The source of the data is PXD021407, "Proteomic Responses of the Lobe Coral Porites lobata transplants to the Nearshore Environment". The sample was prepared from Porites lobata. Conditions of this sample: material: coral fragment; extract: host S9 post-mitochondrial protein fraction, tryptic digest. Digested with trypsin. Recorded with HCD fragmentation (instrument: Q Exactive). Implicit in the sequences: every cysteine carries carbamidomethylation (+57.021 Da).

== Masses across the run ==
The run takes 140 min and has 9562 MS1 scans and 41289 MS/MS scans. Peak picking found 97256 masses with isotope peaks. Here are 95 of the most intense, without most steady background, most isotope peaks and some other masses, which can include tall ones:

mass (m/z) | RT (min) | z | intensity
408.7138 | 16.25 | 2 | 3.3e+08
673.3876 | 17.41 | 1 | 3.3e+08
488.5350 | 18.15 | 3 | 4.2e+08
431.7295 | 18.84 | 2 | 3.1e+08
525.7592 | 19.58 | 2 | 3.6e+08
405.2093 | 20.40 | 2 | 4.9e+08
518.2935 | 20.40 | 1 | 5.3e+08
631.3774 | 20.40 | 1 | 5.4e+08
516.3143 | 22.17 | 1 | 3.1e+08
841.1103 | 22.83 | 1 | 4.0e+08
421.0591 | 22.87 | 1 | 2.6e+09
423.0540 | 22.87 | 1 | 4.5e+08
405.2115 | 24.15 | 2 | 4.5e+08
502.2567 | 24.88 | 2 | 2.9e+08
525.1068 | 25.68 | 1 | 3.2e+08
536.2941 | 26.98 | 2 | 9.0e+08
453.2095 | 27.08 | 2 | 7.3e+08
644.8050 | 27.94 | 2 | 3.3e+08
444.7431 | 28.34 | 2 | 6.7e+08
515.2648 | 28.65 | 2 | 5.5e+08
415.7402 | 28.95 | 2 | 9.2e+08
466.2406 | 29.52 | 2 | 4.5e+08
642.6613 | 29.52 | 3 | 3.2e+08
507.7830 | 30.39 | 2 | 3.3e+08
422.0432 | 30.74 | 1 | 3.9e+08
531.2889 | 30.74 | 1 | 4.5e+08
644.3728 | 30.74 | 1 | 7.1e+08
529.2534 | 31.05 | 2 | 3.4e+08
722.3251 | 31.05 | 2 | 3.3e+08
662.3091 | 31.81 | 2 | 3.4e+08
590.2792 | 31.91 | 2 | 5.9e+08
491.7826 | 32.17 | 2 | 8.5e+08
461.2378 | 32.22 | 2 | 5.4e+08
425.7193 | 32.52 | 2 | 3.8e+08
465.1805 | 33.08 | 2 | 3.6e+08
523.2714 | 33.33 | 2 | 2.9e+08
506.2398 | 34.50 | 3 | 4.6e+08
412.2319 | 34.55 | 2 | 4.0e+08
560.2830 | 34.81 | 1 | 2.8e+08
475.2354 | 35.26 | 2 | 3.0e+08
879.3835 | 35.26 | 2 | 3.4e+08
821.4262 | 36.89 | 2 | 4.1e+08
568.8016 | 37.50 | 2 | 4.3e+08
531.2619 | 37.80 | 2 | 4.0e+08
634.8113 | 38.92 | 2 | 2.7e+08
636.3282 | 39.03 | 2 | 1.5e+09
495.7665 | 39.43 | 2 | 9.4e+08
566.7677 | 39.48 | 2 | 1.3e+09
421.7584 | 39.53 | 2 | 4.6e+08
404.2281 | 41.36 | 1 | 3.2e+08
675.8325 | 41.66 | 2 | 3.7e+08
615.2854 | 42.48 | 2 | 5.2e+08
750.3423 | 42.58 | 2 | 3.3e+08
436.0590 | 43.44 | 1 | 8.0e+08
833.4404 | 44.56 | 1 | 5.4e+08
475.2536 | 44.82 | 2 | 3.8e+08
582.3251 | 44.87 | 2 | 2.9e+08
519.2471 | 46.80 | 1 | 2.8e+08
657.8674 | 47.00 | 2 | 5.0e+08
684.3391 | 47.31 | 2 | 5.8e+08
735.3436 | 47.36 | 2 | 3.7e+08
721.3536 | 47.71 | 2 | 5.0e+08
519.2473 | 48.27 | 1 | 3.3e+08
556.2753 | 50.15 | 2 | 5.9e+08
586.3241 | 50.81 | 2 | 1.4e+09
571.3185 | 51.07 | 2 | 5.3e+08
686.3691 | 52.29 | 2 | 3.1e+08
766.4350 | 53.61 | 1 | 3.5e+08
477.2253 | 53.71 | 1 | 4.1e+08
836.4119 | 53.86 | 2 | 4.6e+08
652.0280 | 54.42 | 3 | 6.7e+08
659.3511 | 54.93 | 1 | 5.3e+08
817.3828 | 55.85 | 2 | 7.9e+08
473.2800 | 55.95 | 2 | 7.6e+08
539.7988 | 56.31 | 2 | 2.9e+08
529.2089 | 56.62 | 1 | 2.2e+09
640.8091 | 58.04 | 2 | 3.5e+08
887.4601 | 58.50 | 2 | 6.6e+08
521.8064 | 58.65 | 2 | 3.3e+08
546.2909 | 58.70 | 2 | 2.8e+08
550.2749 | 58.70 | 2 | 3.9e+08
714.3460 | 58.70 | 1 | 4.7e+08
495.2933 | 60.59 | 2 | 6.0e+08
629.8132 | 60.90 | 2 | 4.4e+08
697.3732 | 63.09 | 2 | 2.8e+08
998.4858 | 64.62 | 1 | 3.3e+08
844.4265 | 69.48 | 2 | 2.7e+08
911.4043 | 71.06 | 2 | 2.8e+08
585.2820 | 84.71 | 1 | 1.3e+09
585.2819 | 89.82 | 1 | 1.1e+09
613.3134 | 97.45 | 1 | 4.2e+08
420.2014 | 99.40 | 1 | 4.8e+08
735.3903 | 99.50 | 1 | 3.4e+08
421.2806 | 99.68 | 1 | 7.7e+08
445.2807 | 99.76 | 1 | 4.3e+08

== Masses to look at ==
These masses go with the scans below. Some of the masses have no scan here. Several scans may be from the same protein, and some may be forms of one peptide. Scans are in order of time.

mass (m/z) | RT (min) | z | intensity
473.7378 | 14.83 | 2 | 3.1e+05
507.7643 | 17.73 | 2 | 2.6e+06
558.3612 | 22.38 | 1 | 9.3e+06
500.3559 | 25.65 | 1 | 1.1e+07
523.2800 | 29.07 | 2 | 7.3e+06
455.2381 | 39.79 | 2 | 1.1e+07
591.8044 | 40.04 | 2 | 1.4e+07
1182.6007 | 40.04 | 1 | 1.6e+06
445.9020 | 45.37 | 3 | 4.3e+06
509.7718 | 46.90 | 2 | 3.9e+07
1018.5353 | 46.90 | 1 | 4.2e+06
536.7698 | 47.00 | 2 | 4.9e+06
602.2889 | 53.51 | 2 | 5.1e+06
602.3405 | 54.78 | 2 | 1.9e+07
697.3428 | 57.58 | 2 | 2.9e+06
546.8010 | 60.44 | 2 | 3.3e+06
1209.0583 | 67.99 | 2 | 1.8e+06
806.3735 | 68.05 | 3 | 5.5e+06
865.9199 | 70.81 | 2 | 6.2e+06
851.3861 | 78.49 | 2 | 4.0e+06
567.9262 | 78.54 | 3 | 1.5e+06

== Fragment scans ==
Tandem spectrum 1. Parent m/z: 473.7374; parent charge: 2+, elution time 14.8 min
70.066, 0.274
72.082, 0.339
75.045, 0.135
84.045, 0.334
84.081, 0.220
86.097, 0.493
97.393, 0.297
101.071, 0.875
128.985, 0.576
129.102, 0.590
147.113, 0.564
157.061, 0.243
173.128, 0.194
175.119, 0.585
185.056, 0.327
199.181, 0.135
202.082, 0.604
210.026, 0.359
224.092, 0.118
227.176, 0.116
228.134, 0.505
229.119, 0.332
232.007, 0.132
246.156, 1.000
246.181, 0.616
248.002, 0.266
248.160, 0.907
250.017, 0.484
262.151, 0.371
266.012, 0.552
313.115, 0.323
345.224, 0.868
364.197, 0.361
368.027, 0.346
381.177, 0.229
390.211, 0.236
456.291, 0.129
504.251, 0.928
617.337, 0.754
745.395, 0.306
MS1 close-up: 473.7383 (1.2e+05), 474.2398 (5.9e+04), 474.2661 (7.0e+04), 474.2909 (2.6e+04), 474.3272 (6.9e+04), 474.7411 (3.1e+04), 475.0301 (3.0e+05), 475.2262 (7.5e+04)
Candidate: SNQLNQSR
Estimated confidence: very high
Not ruled out: none
Protein: V-type proton ATPase subunit E (PLOB_00042417, A0ABN8PFW1)
Assigned peaks: 504.251 -> y(4) | 101.071 -> Imm-Q | 617.337 -> y(5) | 202.082 -> b(2) | 175.119 -> y(1) | 86.097 -> Imm-L/I | 262.151 -> y(2) | 364.197 -> y(6)-H2O++ | 84.045 -> Imm-Q-NH3 | 185.056 -> b(2)-NH3 | 313.115 -> b(3)-NH3 | 745.395 -> y(6) | 390.211 -> y(3)

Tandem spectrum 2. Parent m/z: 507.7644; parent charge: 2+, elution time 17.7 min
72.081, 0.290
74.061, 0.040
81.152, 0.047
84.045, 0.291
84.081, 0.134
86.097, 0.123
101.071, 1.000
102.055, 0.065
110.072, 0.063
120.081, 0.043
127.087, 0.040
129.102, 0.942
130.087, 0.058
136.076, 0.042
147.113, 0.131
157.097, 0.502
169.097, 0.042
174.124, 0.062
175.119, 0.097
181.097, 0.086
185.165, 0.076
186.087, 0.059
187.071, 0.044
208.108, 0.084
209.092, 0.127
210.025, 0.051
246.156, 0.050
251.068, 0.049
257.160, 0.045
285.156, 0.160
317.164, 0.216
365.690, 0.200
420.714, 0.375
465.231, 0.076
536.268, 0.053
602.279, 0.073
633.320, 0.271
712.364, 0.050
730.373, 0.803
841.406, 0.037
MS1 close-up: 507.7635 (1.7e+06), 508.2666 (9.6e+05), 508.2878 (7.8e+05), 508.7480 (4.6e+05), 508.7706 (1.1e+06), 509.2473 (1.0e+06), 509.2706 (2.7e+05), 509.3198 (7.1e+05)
Candidate: GVQPPASGSSK
Estimated confidence: high
Not ruled out: none
Protein: Glycylpeptide N-tetradecanoyltransferase (PLOB_00037366, A0ABN8P5J3)
Assigned peaks: 101.071 -> Imm-Q | 129.102 -> a(2) | 730.373 -> y(8) | 157.097 -> b(2) | 420.714 -> y(9)-H2O++ | 84.045 -> Imm-Q-NH3 | 72.081 -> Imm-V | 633.320 -> y(7) | 317.164 -> y(7)++ | 365.690 -> y(8)++ | 285.156 -> b(3) | 84.081 -> Imm-K-NH3 | 147.113 -> y(1) | 465.231 -> y(5) | 130.087 -> y(1)-NH3 | 536.268 -> y(6) | 712.364 -> y(8)-H2O | 257.160 -> a(3) | 169.097 -> internal PA | 841.406 -> y(9)-NH3

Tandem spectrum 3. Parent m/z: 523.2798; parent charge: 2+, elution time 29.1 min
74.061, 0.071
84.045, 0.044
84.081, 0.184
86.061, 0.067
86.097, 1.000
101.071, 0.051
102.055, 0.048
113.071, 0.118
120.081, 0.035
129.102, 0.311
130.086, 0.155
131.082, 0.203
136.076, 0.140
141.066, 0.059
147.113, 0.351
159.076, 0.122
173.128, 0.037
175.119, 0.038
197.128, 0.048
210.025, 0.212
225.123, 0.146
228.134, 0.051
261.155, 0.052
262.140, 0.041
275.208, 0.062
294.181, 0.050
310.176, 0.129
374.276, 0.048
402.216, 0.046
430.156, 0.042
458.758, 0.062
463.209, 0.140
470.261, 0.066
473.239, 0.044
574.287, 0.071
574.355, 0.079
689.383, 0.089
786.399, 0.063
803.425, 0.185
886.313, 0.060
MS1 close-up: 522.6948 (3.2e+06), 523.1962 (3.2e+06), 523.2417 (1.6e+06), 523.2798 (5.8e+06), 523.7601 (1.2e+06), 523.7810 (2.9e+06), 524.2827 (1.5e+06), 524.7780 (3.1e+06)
Candidate: [Acetyl]-SINDAEVKK
Estimated confidence: very high
Not ruled out: none
Protein: V-type proton ATPase subunit E (PLOB_00042417, A0ABN8PFW1)
Assigned peaks: 86.097 -> Imm-L/I | 147.113 -> y(1) | 129.102 -> y(1)-H2O | 803.425 -> y(7) | 84.081 -> Imm-K-NH3 | 130.086 -> y(1)-NH3 | 225.123 -> b(2)-H2O | 689.383 -> y(6) | 574.355 -> y(5) | 786.399 -> y(7)-NH3 | 275.208 -> y(2) | 458.758 -> y(8)++ | 228.134 -> internal IN | 102.055 -> a(1) | 374.276 -> y(3) | 402.216 -> y(7)++ | 84.045 -> Imm-E-H2O | 430.156 -> internal NDAE

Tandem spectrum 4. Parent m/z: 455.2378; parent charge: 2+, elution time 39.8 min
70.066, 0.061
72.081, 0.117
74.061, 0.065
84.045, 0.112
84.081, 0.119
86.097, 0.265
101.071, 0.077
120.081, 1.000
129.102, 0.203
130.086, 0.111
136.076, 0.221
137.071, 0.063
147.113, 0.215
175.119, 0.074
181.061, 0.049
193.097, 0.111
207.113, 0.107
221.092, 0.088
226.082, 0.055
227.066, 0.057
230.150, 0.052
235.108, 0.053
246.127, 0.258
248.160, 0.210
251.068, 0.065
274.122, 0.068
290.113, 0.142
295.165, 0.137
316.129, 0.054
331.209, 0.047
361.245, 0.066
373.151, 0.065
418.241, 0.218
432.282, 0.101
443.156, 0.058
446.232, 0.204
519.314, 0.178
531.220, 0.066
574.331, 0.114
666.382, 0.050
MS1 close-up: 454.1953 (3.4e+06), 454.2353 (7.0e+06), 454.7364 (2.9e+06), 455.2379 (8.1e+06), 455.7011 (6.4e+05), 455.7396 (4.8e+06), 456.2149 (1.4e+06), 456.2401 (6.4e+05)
Candidate: QDFSALTK
Estimated confidence: very high
Not ruled out: none
Protein: VWFA domain-containing protein (PLOB_00034570, A0ABN8S3K8)
Assigned peaks: 120.081 -> Imm-F | 86.097 -> Imm-L/I | 147.113 -> y(1) | 248.160 -> y(2) | 446.232 -> precursor-H2O++ | 129.102 -> y(1)-H2O | 519.314 -> y(5) | 84.081 -> Imm-K-NH3 | 84.045 -> Imm-Q-NH3 | 130.086 -> y(1)-NH3 | 207.113 -> internal FS-CO | 432.282 -> y(4) | 101.071 -> a(1) | 361.245 -> y(3) | 531.220 -> b(5)-H2O | 373.151 -> b(3)-H2O | 74.061 -> Imm-T | 227.066 -> b(2)-NH3 | 226.082 -> b(2)-H2O | 235.108 -> internal FS | 230.150 -> y(2)-H2O | 666.382 -> y(6)

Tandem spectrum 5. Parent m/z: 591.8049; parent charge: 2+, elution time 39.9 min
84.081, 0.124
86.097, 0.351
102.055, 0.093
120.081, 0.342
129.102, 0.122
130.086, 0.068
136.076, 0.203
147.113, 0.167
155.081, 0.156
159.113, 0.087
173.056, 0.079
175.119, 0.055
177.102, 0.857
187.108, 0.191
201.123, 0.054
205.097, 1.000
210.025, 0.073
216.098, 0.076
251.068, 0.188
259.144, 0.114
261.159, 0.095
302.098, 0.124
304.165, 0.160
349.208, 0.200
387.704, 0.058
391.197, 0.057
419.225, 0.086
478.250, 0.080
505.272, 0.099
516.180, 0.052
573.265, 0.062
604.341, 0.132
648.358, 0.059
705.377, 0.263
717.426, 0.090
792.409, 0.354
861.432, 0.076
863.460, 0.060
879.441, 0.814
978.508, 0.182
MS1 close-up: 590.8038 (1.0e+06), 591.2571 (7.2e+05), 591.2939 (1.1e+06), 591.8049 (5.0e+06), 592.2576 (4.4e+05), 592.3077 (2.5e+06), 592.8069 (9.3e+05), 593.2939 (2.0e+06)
Candidate: GFVSSGGLETTK
Estimated confidence: very high
Not ruled out: none
Protein: phosphoethanolamine N-methyltransferase (PLOB_00025566, A0ABN8NQJ0)
Assigned peaks: 205.097 -> b(2) | 177.102 -> a(2) | 879.441 -> y(9) | 792.409 -> y(8) | 86.097 -> Imm-L/I | 120.081 -> Imm-F | 705.377 -> y(7) | 349.208 -> y(3) | 187.108 -> internal VS | 978.508 -> y(10) | 147.113 -> y(1) | 304.165 -> b(3) | 84.081 -> Imm-K-NH3 | 129.102 -> y(1)-H2O | 102.055 -> Imm-E | 159.113 -> internal VS-CO | 478.250 -> y(4) | 861.432 -> y(9)-H2O | 130.086 -> y(1)-NH3 | 648.358 -> y(6) | 387.704 -> y(8)-H2O++ | 391.197 -> b(4)

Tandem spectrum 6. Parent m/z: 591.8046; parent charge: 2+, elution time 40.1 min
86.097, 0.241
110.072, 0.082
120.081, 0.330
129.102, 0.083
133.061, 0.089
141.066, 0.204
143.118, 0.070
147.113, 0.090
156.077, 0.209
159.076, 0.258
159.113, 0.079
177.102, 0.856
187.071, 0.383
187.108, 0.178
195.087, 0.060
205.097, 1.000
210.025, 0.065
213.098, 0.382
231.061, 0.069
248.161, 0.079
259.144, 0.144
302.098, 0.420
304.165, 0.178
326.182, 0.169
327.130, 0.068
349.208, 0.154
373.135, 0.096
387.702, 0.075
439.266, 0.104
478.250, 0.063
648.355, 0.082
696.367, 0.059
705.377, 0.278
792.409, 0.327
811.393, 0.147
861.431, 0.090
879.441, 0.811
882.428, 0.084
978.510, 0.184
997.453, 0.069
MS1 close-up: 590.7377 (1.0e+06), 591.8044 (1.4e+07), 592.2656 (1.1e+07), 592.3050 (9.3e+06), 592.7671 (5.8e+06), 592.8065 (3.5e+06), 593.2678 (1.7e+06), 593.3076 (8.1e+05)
Same precursor as scan 5 and at about the same time. Shared peaks include that scan's y(1), y(3), y(4), y(6), y(7), y(8), y(9) and y(10).
Candidate: GFVSSGGLETTK
Estimated confidence: very high
Not ruled out: none
Protein: phosphoethanolamine N-methyltransferase (PLOB_00025566, A0ABN8NQJ0)
Assigned peaks: 205.097 -> b(2) | 177.102 -> a(2) | 879.441 -> y(9) | 120.081 -> Imm-F | 792.409 -> y(8) | 705.377 -> y(7) | 86.097 -> Imm-L/I | 978.510 -> y(10) | 304.165 -> b(3) | 187.108 -> internal VS | 349.208 -> y(3) | 861.431 -> y(9)-H2O | 147.113 -> y(1) | 129.102 -> y(1)-H2O | 648.355 -> y(6) | 159.113 -> internal VS-CO | 248.161 -> y(2) | 387.702 -> y(8)-H2O++ | 478.250 -> y(4)

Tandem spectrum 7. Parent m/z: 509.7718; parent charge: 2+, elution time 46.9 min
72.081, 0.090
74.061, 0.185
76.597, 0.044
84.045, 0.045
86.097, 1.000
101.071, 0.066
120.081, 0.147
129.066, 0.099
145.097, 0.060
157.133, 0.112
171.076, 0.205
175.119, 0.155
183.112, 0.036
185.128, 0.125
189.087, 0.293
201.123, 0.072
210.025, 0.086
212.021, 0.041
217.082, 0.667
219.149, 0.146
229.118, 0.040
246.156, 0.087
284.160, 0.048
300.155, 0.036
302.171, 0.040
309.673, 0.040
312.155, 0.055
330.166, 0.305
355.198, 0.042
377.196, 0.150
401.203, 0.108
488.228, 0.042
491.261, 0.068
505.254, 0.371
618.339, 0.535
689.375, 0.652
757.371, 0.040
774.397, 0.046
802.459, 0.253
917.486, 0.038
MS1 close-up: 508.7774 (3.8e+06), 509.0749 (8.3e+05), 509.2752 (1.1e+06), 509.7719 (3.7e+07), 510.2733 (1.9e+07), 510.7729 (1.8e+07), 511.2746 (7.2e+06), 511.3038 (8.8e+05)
Candidate: TDLALQMAR
Estimated confidence: very high
Not ruled out: none
Protein: VWFA domain-containing protein (PLOB_00034570, A0ABN8S3K8)
Assigned peaks: 86.097 -> Imm-L/I | 217.082 -> b(2) | 689.375 -> y(6) | 618.339 -> y(5) | 505.254 -> y(4) | 330.166 -> b(3) | 189.087 -> a(2) | 802.459 -> y(7) | 74.061 -> a(1) | 175.119 -> y(1) | 377.196 -> y(3) | 185.128 -> internal LA | 157.133 -> internal LA-CO | 401.203 -> b(4) | 246.156 -> y(2) | 201.123 -> internal DL-CO | 101.071 -> Imm-Q | 312.155 -> b(3)-H2O | 84.045 -> Imm-Q-NH3 | 488.228 -> y(4)-NH3 | 302.171 -> a(3) | 309.673 -> y(5)++ | 229.118 -> internal DL | 917.486 -> y(8) | 300.155 -> internal DLA

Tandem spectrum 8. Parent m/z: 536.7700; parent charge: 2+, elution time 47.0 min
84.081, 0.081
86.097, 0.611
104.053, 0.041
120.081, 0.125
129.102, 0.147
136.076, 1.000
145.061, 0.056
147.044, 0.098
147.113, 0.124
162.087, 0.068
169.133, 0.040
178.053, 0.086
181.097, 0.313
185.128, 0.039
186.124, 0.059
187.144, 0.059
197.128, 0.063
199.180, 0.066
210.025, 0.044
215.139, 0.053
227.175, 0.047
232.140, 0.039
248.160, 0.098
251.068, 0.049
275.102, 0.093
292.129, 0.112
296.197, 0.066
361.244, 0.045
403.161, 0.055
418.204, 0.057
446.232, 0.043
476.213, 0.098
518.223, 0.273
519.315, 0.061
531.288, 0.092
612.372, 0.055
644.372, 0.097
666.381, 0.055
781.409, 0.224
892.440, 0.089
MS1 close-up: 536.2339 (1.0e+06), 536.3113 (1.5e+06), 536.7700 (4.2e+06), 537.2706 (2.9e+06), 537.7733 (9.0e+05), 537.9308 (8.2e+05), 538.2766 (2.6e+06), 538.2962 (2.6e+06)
Against scan 4, this peptide measures about 163.06 Da heavier. Shared peaks include scan 4's y(1), y(2), y(3), y(5) and y(6).
Candidate: YQDFSALTK
Estimated confidence: very high
Not ruled out: none
Protein: VWFA domain-containing protein (PLOB_00034570, A0ABN8S3K8)
Assigned peaks: 136.076 -> Imm-Y | 86.097 -> Imm-L/I | 781.409 -> y(7) | 129.102 -> y(1)-H2O | 120.081 -> Imm-F | 147.113 -> y(1) | 292.129 -> b(2) | 248.160 -> y(2) | 275.102 -> b(2)-NH3 | 892.440 -> y(8)-NH3 | 84.081 -> Imm-K-NH3 | 197.128 -> internal LT-H2O | 519.315 -> y(5) | 187.144 -> internal LT-CO | 666.381 -> y(6) | 215.139 -> internal LT | 361.244 -> y(3) | 446.232 -> y(8)-H2O++ | 185.128 -> internal AL

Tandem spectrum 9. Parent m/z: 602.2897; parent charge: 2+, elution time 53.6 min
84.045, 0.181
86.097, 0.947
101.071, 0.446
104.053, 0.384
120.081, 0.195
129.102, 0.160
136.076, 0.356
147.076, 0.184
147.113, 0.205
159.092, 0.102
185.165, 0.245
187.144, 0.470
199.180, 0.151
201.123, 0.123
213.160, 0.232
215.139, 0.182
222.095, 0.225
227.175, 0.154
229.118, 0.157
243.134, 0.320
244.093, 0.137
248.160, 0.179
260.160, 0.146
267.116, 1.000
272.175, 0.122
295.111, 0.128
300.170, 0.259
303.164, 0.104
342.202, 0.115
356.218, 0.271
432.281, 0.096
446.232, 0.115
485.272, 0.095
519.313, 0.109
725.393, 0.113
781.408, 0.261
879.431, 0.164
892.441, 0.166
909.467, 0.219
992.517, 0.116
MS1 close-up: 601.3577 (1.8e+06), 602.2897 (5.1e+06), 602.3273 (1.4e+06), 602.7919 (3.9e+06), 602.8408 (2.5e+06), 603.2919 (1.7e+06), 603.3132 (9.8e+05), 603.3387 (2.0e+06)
Relative to scan 8, this peptide measures about 131.04 Da heavier. The peaks in common include scan 8's y(1), y(2), y(5) and y(7).
Candidate: MYQDFSALTK
Estimated confidence: very high
Not ruled out: none
Protein: VWFA domain-containing protein (PLOB_00034570, A0ABN8S3K8)
Assigned peaks: 267.116 -> a(2) | 86.097 -> Imm-L/I | 187.144 -> internal LT-CO | 101.071 -> Imm-Q | 104.053 -> Imm-M | 136.076 -> Imm-Y | 781.408 -> y(7) | 909.467 -> y(8) | 147.113 -> y(1) | 120.081 -> Imm-F | 215.139 -> internal LT | 84.045 -> Imm-Q-NH3 | 248.160 -> y(2) | 892.441 -> y(8)-NH3 | 129.102 -> y(1)-H2O | 260.160 -> y(5)++ | 244.093 -> internal QD | 295.111 -> b(2) | 446.232 -> y(8)-H2O++ | 519.313 -> y(5) | 432.281 -> y(4)

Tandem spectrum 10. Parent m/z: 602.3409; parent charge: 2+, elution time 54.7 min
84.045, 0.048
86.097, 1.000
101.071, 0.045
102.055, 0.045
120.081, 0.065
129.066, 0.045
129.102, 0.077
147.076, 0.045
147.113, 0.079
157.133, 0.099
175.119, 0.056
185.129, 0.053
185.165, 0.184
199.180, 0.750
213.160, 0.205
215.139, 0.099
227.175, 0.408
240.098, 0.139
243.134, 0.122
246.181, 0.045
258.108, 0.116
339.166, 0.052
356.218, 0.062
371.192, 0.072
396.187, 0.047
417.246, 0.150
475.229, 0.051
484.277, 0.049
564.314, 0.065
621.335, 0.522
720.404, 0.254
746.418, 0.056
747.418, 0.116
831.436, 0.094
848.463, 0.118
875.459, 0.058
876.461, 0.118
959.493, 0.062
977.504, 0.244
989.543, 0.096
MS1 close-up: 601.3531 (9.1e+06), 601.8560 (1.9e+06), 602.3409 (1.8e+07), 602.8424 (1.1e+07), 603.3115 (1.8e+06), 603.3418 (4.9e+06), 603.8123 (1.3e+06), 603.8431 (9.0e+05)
Candidate: LLEQVGFGNVK
Estimated confidence: very high
Not ruled out: none
Protein: phosphoethanolamine N-methyltransferase (PLOB_00025566, A0ABN8NQJ0)
Assigned peaks: 86.097 -> Imm-L/I | 199.180 -> a(2) | 621.335 -> y(6) | 227.175 -> b(2) | 720.404 -> y(7) | 977.504 -> y(9) | 417.246 -> y(4) | 240.098 -> internal EQ-H2O | 243.134 -> internal LE | 848.463 -> y(8) | 258.108 -> internal EQ | 215.139 -> internal LE-CO | 831.436 -> y(8)-NH3 | 147.113 -> y(1) | 129.102 -> y(1)-H2O | 371.192 -> internal LEQ | 120.081 -> Imm-F | 564.314 -> y(5) | 356.218 -> b(3) | 959.493 -> y(9)-H2O | 484.277 -> b(4) | 84.045 -> Imm-E-H2O | 102.055 -> Imm-E | 246.181 -> y(2) | 101.071 -> Imm-Q

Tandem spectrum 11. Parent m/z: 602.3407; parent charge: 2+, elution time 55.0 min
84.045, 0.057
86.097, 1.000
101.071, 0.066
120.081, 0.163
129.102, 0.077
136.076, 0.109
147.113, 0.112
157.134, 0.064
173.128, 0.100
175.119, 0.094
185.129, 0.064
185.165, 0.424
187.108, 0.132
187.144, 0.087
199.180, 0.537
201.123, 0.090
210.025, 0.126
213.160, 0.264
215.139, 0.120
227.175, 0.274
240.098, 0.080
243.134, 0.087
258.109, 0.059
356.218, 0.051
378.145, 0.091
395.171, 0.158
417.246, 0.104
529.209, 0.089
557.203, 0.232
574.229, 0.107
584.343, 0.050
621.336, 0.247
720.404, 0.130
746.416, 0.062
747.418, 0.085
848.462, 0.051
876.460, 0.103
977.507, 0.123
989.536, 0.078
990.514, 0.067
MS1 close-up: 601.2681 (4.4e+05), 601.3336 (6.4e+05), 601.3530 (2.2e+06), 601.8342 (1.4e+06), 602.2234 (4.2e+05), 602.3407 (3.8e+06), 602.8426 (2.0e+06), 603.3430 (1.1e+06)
The same precursor as scan 10 and at about the same time. Shared peaks include scan 10's b(2), b(3), y(1), y(4), y(6), y(7), y(8) and y(9).
Candidate: LLEQVGFGNVK
Estimated confidence: very high
Not ruled out: none
Protein: phosphoethanolamine N-methyltransferase (PLOB_00025566, A0ABN8NQJ0)
Assigned peaks: 86.097 -> Imm-L/I | 199.180 -> a(2) | 227.175 -> b(2) | 621.336 -> y(6) | 120.081 -> Imm-F | 720.404 -> y(7) | 977.507 -> y(9) | 215.139 -> internal LE-CO | 147.113 -> y(1) | 417.246 -> y(4) | 243.134 -> internal LE | 240.098 -> internal EQ-H2O | 129.102 -> y(1)-H2O | 101.071 -> Imm-Q | 258.109 -> internal EQ | 84.045 -> Imm-E-H2O | 356.218 -> b(3) | 848.462 -> y(8)

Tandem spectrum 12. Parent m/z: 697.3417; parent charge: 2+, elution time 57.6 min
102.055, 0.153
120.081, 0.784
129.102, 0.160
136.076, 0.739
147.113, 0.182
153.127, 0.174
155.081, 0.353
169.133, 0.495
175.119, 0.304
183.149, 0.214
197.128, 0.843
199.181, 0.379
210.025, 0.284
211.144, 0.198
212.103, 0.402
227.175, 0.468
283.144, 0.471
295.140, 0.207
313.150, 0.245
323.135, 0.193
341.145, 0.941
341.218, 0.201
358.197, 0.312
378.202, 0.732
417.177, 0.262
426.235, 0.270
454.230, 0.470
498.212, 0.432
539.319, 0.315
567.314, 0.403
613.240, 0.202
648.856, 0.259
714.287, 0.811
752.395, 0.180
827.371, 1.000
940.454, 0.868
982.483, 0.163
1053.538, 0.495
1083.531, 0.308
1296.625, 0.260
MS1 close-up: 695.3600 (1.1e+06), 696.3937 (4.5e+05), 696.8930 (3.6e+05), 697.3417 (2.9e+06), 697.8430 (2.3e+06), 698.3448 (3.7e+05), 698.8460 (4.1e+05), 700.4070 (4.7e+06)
Candidate: PGGELLITDYCR
Estimated confidence: very high
Not ruled out: none
Protein: phosphoethanolamine N-methyltransferase (PLOB_00025566, A0ABN8NQJ0)
Assigned peaks: 827.371 -> y(6) | 341.145 -> b(4) | 940.454 -> y(7) | 714.287 -> y(5) | 136.076 -> Imm-Y | 1053.538 -> y(8) | 454.230 -> b(5) | 227.175 -> internal LL | 498.212 -> y(3) | 567.314 -> b(6) | 212.103 -> b(3) | 199.181 -> internal LL-CO | 155.081 -> b(2) | 539.319 -> a(6) | 175.119 -> y(1) | 426.235 -> a(5) | 1296.625 -> y(11) | 313.150 -> a(4) | 613.240 -> y(4) | 323.135 -> b(4)-H2O | 102.055 -> Imm-E

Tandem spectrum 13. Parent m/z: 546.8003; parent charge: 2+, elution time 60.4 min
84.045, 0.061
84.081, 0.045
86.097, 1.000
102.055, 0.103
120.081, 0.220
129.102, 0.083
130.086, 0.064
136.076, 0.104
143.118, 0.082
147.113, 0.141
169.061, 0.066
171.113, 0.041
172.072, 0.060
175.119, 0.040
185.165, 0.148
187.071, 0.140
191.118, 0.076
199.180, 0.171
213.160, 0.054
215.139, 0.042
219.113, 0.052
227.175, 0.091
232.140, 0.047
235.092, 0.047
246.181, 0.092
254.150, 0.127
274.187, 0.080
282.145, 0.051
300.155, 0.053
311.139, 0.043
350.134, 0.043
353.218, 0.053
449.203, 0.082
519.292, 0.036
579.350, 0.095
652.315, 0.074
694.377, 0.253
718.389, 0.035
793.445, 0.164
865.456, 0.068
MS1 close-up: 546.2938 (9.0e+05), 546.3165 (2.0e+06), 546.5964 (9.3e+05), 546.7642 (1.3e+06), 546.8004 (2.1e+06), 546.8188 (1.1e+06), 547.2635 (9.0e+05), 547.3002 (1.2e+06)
Candidate: EGIVDSFVVK
Estimated confidence: very high
Not ruled out: none
Protein: Glycylpeptide N-tetradecanoyltransferase (PLOB_00037366, A0ABN8P5J3)
Assigned peaks: 86.097 -> Imm-L/I | 694.377 -> y(6) | 120.081 -> Imm-F | 793.445 -> y(7) | 185.165 -> internal IV-CO | 147.113 -> y(1) | 187.071 -> b(2) | 102.055 -> a(1) | 579.350 -> y(5) | 246.181 -> y(2) | 129.102 -> y(1)-H2O | 143.118 -> internal GI-CO | 449.203 -> internal VDSF | 169.061 -> b(2)-H2O | 130.086 -> y(1)-NH3 | 84.045 -> Imm-E-H2O | 213.160 -> internal IV | 300.155 -> b(3) | 282.145 -> b(3)-H2O | 84.081 -> Imm-K-NH3 | 350.134 -> internal DSF | 171.113 -> internal GI

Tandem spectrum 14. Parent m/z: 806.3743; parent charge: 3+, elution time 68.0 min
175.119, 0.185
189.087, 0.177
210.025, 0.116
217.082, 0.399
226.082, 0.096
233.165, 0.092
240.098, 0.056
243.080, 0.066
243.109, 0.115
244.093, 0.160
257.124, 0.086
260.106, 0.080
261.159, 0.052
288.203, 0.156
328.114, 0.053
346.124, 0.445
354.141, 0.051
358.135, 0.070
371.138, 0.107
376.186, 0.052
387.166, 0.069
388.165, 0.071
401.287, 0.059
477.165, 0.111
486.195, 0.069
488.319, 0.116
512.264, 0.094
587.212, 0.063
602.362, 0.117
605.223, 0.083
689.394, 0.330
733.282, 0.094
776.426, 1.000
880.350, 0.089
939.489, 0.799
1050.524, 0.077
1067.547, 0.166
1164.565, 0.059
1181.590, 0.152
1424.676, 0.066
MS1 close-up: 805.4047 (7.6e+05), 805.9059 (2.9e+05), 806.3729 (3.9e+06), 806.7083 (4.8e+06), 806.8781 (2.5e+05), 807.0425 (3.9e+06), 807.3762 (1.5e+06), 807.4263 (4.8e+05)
Candidate: SEEMQQFLDQNQYSSNSILR
Estimated confidence: very high
Not ruled out: none
Protein: phosphoethanolamine N-methyltransferase (PLOB_00025566, A0ABN8NQJ0)
Assigned peaks: 776.426 -> y(7) | 939.489 -> y(8) | 346.124 -> b(3) | 217.082 -> b(2) | 689.394 -> y(6) | 175.119 -> y(1) | 189.087 -> a(2) | 1067.547 -> y(9) | 244.093 -> internal DQ | 288.203 -> y(2) | 1181.590 -> y(10) | 602.362 -> y(5) | 488.319 -> y(4) | 243.109 -> internal QN | 477.165 -> b(4) | 733.282 -> b(6) | 233.165 -> internal FL-CO | 880.350 -> b(7) | 257.124 -> internal QQ | 605.223 -> b(5) | 260.106 -> internal MQ | 1050.524 -> y(9)-NH3 | 388.165 -> internal MQQ | 358.135 -> internal DQN | 486.195 -> internal DQNQ | 1424.676 -> y(12) | 587.212 -> b(5)-H2O | 401.287 -> y(3) | 1164.565 -> y(10)-NH3 | 328.114 -> b(3)-H2O | 261.159 -> internal FL | 376.186 -> internal FLD

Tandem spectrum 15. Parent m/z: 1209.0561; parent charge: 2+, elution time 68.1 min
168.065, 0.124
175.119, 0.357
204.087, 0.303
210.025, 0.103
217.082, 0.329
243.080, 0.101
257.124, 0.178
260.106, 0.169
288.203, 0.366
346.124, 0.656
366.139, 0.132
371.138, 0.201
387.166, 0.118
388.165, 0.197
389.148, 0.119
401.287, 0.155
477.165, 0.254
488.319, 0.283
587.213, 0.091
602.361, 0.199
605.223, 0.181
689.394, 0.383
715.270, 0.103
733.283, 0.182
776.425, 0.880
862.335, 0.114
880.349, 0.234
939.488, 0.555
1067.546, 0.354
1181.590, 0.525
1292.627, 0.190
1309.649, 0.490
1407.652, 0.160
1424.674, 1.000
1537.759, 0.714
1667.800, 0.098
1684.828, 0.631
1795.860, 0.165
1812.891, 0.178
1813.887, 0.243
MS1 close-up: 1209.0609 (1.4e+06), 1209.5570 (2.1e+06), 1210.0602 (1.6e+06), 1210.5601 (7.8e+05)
The same neutral mass as scan 14, in a different charge state and at about the same time. The peaks in common include scan 14's y(4), y(5), y(6), y(7), y(8), y(9), y(10) and y(12).
Candidate: SEEMQQFLDQNQYSSNSILR
Estimated confidence: very high
Not ruled out: none
Protein: phosphoethanolamine N-methyltransferase (PLOB_00025566, A0ABN8NQJ0)
Assigned peaks: 1424.674 -> y(12) | 776.425 -> y(7) | 1537.759 -> y(13) | 346.124 -> b(3) | 1684.828 -> y(14) | 939.488 -> y(8) | 1181.590 -> y(10) | 1309.649 -> y(11) | 689.394 -> y(6) | 288.203 -> y(2) | 175.119 -> y(1) | 1067.546 -> y(9) | 217.082 -> b(2) | 488.319 -> y(4) | 477.165 -> b(4) | 1813.887 -> y(15) M+1 | 880.349 -> b(7) | 371.138 -> internal EMQ-H2O | 602.361 -> y(5) | 388.165 -> internal MQQ | 1292.627 -> y(11)-NH3 | 733.283 -> b(6) | 605.223 -> b(5) | 1812.891 -> y(15) | 257.124 -> internal QQ | 260.106 -> internal MQ | 1795.860 -> y(15)-NH3 | 1407.652 -> y(12)-NH3 | 401.287 -> y(3) | 389.148 -> internal EMQ | 862.335 -> b(7)-H2O | 715.270 -> b(6)-H2O | 1667.800 -> y(14)-NH3 | 587.213 -> b(5)-H2O

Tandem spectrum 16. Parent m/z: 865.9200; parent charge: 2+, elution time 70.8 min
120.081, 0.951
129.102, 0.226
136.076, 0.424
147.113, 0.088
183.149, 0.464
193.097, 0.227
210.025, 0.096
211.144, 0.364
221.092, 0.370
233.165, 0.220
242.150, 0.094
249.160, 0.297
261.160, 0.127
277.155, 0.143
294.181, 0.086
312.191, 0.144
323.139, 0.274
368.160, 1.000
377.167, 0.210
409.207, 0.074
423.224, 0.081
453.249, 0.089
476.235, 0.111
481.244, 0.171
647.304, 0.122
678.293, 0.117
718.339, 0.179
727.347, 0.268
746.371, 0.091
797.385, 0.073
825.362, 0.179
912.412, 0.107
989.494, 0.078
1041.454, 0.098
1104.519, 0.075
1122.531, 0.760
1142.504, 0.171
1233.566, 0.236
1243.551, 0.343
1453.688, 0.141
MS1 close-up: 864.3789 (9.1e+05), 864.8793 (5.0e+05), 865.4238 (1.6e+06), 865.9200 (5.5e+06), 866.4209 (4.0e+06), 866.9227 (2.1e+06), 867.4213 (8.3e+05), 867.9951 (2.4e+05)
Candidate: IYPLTTEDMTAAFEK picked at isotope +1
Estimated confidence: very high
Not ruled out: none
Protein: Glycylpeptide N-tetradecanoyltransferase (PLOB_00037366, A0ABN8P5J3)
Assigned peaks: 120.081 -> Imm-F | 136.076 -> Imm-Y | 1243.551 -> y(11) | 249.160 -> a(2) | 727.347 -> y(13)++ | 129.102 -> y(1)-H2O | 718.339 -> y(13)-H2O++ | 1142.504 -> y(10) | 312.191 -> internal PLT | 277.155 -> b(2) | 1453.688 -> y(13) | 912.412 -> y(8) | 1041.454 -> y(9) | 147.113 -> y(1) | 294.181 -> internal PLT-H2O | 423.224 -> y(3) | 797.385 -> y(7)

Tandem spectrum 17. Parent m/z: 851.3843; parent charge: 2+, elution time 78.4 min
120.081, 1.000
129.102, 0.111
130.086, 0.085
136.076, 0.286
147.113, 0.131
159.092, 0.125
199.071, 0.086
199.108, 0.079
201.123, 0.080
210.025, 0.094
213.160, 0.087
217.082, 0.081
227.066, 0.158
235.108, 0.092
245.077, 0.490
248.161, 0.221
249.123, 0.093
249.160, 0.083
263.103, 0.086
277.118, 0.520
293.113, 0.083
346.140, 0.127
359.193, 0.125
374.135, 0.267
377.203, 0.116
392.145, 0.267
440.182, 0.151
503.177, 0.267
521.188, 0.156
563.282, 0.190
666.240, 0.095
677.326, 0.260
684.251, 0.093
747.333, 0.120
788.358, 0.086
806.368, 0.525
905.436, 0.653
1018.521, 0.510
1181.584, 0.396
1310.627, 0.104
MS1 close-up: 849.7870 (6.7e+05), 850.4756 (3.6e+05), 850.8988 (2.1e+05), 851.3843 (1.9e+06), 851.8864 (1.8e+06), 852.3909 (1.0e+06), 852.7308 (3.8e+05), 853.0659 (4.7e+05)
Candidate: EDFEYLVENWETK
Estimated confidence: very high
Not ruled out: none
Protein: phosphoethanolamine N-methyltransferase (PLOB_00025566, A0ABN8NQJ0)
Assigned peaks: 120.081 -> Imm-F | 905.436 -> y(7) | 806.368 -> y(6) | 277.118 -> internal FE | 1018.521 -> y(8) | 245.077 -> b(2) | 1181.584 -> y(9) | 136.076 -> Imm-Y | 374.135 -> b(3)-H2O | 503.177 -> b(4)-H2O | 392.145 -> b(3) | 677.326 -> y(5) | 248.161 -> y(2) | 563.282 -> y(4) | 227.066 -> b(2)-H2O | 521.188 -> b(4) | 440.182 -> internal FEY | 147.113 -> y(1) | 359.193 -> y(3)-H2O | 159.092 -> Imm-W | 377.203 -> y(3) | 129.102 -> y(1)-H2O | 1310.627 -> y(10) | 666.240 -> b(5)-H2O | 684.251 -> b(5) | 249.123 -> internal FE-CO | 235.108 -> internal DF-CO | 213.160 -> internal LV | 788.358 -> y(6)-H2O | 263.103 -> internal DF | 130.086 -> y(1)-NH3 | 293.113 -> internal EY | 217.082 -> a(2)

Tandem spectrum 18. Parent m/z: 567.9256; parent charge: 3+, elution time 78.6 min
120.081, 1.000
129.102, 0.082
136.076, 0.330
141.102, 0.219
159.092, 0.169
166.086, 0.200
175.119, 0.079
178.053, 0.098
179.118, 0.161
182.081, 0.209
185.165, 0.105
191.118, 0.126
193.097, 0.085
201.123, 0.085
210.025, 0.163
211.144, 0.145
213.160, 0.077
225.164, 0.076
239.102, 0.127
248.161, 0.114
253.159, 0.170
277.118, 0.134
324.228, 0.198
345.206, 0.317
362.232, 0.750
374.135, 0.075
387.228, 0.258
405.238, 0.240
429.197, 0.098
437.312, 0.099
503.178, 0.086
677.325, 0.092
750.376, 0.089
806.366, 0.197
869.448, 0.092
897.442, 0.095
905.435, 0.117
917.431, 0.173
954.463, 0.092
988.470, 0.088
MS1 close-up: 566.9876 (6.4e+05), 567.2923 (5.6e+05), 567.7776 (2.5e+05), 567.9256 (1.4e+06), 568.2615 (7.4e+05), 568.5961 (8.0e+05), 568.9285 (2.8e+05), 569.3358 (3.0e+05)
The same neutral mass as scan 17, in a different charge state and at about the same time. Shared peaks include scan 17's y(2), y(5), y(6) and y(7).
Candidate: EDFEYLVENWETK
Estimated confidence: high
Not ruled out: none
Protein: phosphoethanolamine N-methyltransferase (PLOB_00025566, A0ABN8NQJ0)
Assigned peaks: 120.081 -> Imm-F | 136.076 -> Imm-Y | 806.366 -> y(6) | 159.092 -> Imm-W | 905.435 -> y(7) | 248.161 -> y(2) | 677.325 -> y(5) | 503.178 -> b(4)-H2O | 129.102 -> y(1)-H2O | 374.135 -> b(3)-H2O

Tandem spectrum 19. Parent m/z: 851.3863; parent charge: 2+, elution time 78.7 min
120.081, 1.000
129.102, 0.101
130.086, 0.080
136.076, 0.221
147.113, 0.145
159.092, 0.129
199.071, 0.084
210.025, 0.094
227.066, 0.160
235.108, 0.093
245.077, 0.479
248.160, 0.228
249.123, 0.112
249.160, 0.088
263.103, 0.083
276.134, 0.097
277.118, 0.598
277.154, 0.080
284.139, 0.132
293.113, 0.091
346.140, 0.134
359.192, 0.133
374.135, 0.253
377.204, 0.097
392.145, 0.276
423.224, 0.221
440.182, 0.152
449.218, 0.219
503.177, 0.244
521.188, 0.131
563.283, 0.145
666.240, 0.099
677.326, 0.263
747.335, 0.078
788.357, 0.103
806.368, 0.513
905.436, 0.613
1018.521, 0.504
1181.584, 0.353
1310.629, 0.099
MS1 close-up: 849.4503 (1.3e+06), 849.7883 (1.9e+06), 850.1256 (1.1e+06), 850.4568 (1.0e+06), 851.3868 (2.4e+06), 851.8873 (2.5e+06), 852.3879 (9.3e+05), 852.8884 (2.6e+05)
The same neutral mass as scan 18, at another charge and at about the same time. The peaks in common include scan 18's y(2), y(5), y(6) and y(7).
Candidate: EDFEYLVENWETK
Estimated confidence: very high
Not ruled out: none
Protein: phosphoethanolamine N-methyltransferase (PLOB_00025566, A0ABN8NQJ0)
Assigned peaks: 120.081 -> Imm-F | 905.436 -> y(7) | 277.118 -> internal FE | 806.368 -> y(6) | 1018.521 -> y(8) | 245.077 -> b(2) | 1181.584 -> y(9) | 392.145 -> b(3) | 677.326 -> y(5) | 374.135 -> b(3)-H2O | 503.177 -> b(4)-H2O | 248.160 -> y(2) | 136.076 -> Imm-Y | 227.066 -> b(2)-H2O | 440.182 -> internal FEY | 563.283 -> y(4) | 147.113 -> y(1) | 359.192 -> y(3)-H2O | 521.188 -> b(4) | 159.092 -> Imm-W | 249.123 -> internal FE-CO | 788.357 -> y(6)-H2O | 129.102 -> y(1)-H2O | 1310.629 -> y(10) | 666.240 -> b(5)-H2O | 377.204 -> y(3) | 235.108 -> internal DF-CO | 293.113 -> internal EY | 249.160 -> internal YL-CO | 263.103 -> internal DF | 130.086 -> y(1)-NH3 | 277.154 -> internal YL

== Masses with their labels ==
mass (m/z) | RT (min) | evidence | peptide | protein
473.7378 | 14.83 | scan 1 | SNQLNQSR | V-type proton ATPase subunit E (A0ABN8PFW1)
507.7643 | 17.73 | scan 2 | GVQPPASGSSK | Glycylpeptide N-tetradecanoyltransferase (A0ABN8P5J3)
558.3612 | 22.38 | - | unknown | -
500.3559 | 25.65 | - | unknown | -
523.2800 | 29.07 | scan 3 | [Acetyl]-SINDAEVKK | V-type proton ATPase subunit E (A0ABN8PFW1)
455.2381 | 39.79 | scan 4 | QDFSALTK | VWFA domain-containing protein (A0ABN8S3K8)
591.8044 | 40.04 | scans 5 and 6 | GFVSSGGLETTK | phosphoethanolamine N-methyltransferase (A0ABN8NQJ0)
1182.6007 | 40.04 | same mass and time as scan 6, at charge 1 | GFVSSGGLETTK | phosphoethanolamine N-methyltransferase (A0ABN8NQJ0)
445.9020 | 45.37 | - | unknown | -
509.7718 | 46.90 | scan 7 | TDLALQMAR | VWFA domain-containing protein (A0ABN8S3K8)
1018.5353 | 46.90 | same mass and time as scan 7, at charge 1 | TDLALQMAR | VWFA domain-containing protein (A0ABN8S3K8)
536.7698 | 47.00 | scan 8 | YQDFSALTK | VWFA domain-containing protein (A0ABN8S3K8)
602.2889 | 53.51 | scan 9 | MYQDFSALTK | VWFA domain-containing protein (A0ABN8S3K8)
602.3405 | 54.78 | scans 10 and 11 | LLEQVGFGNVK | phosphoethanolamine N-methyltransferase (A0ABN8NQJ0)
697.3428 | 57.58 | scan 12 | PGGELLITDYCR | phosphoethanolamine N-methyltransferase (A0ABN8NQJ0)
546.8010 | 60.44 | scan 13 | EGIVDSFVVK | Glycylpeptide N-tetradecanoyltransferase (A0ABN8P5J3)
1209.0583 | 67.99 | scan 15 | SEEMQQFLDQNQYSSNSILR | phosphoethanolamine N-methyltransferase (A0ABN8NQJ0)
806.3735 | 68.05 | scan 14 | SEEMQQFLDQNQYSSNSILR | phosphoethanolamine N-methyltransferase (A0ABN8NQJ0)
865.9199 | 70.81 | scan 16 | IYPLTTEDMTAAFEK picked at isotope +1 | Glycylpeptide N-tetradecanoyltransferase (A0ABN8P5J3)
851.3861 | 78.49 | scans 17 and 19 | EDFEYLVENWETK | phosphoethanolamine N-methyltransferase (A0ABN8NQJ0)
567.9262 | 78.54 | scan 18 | EDFEYLVENWETK | phosphoethanolamine N-methyltransferase (A0ABN8NQJ0)

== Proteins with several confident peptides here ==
- Scans 1 and 3: 2 peptides of V-type proton ATPase subunit E (PLOB_00042417, A0ABN8PFW1). These scans cover residues 2-10 and 73-80 of its 226 residues.
- Scans 2, 13 and 16: 3 peptides of Glycylpeptide N-tetradecanoyltransferase (PLOB_00037366, A0ABN8P5J3). These scans cover residues 63-73, 362-376 and 403-412 of its 517 residues.
- Scans 4, 7, 8 and 9: 4 peptides of VWFA domain-containing protein (PLOB_00034570, A0ABN8S3K8). These scans cover residues 211-220 and 442-450 of its 550 residues.
- Scans 5, 6, 10, 11, 12, 14, 15, 17, 18 and 19: 5 peptides of phosphoethanolamine N-methyltransferase (PLOB_00025566, A0ABN8NQJ0). These scans cover residues 5-24, 32-43, 149-160, 189-199 and 232-244 of its 262 residues.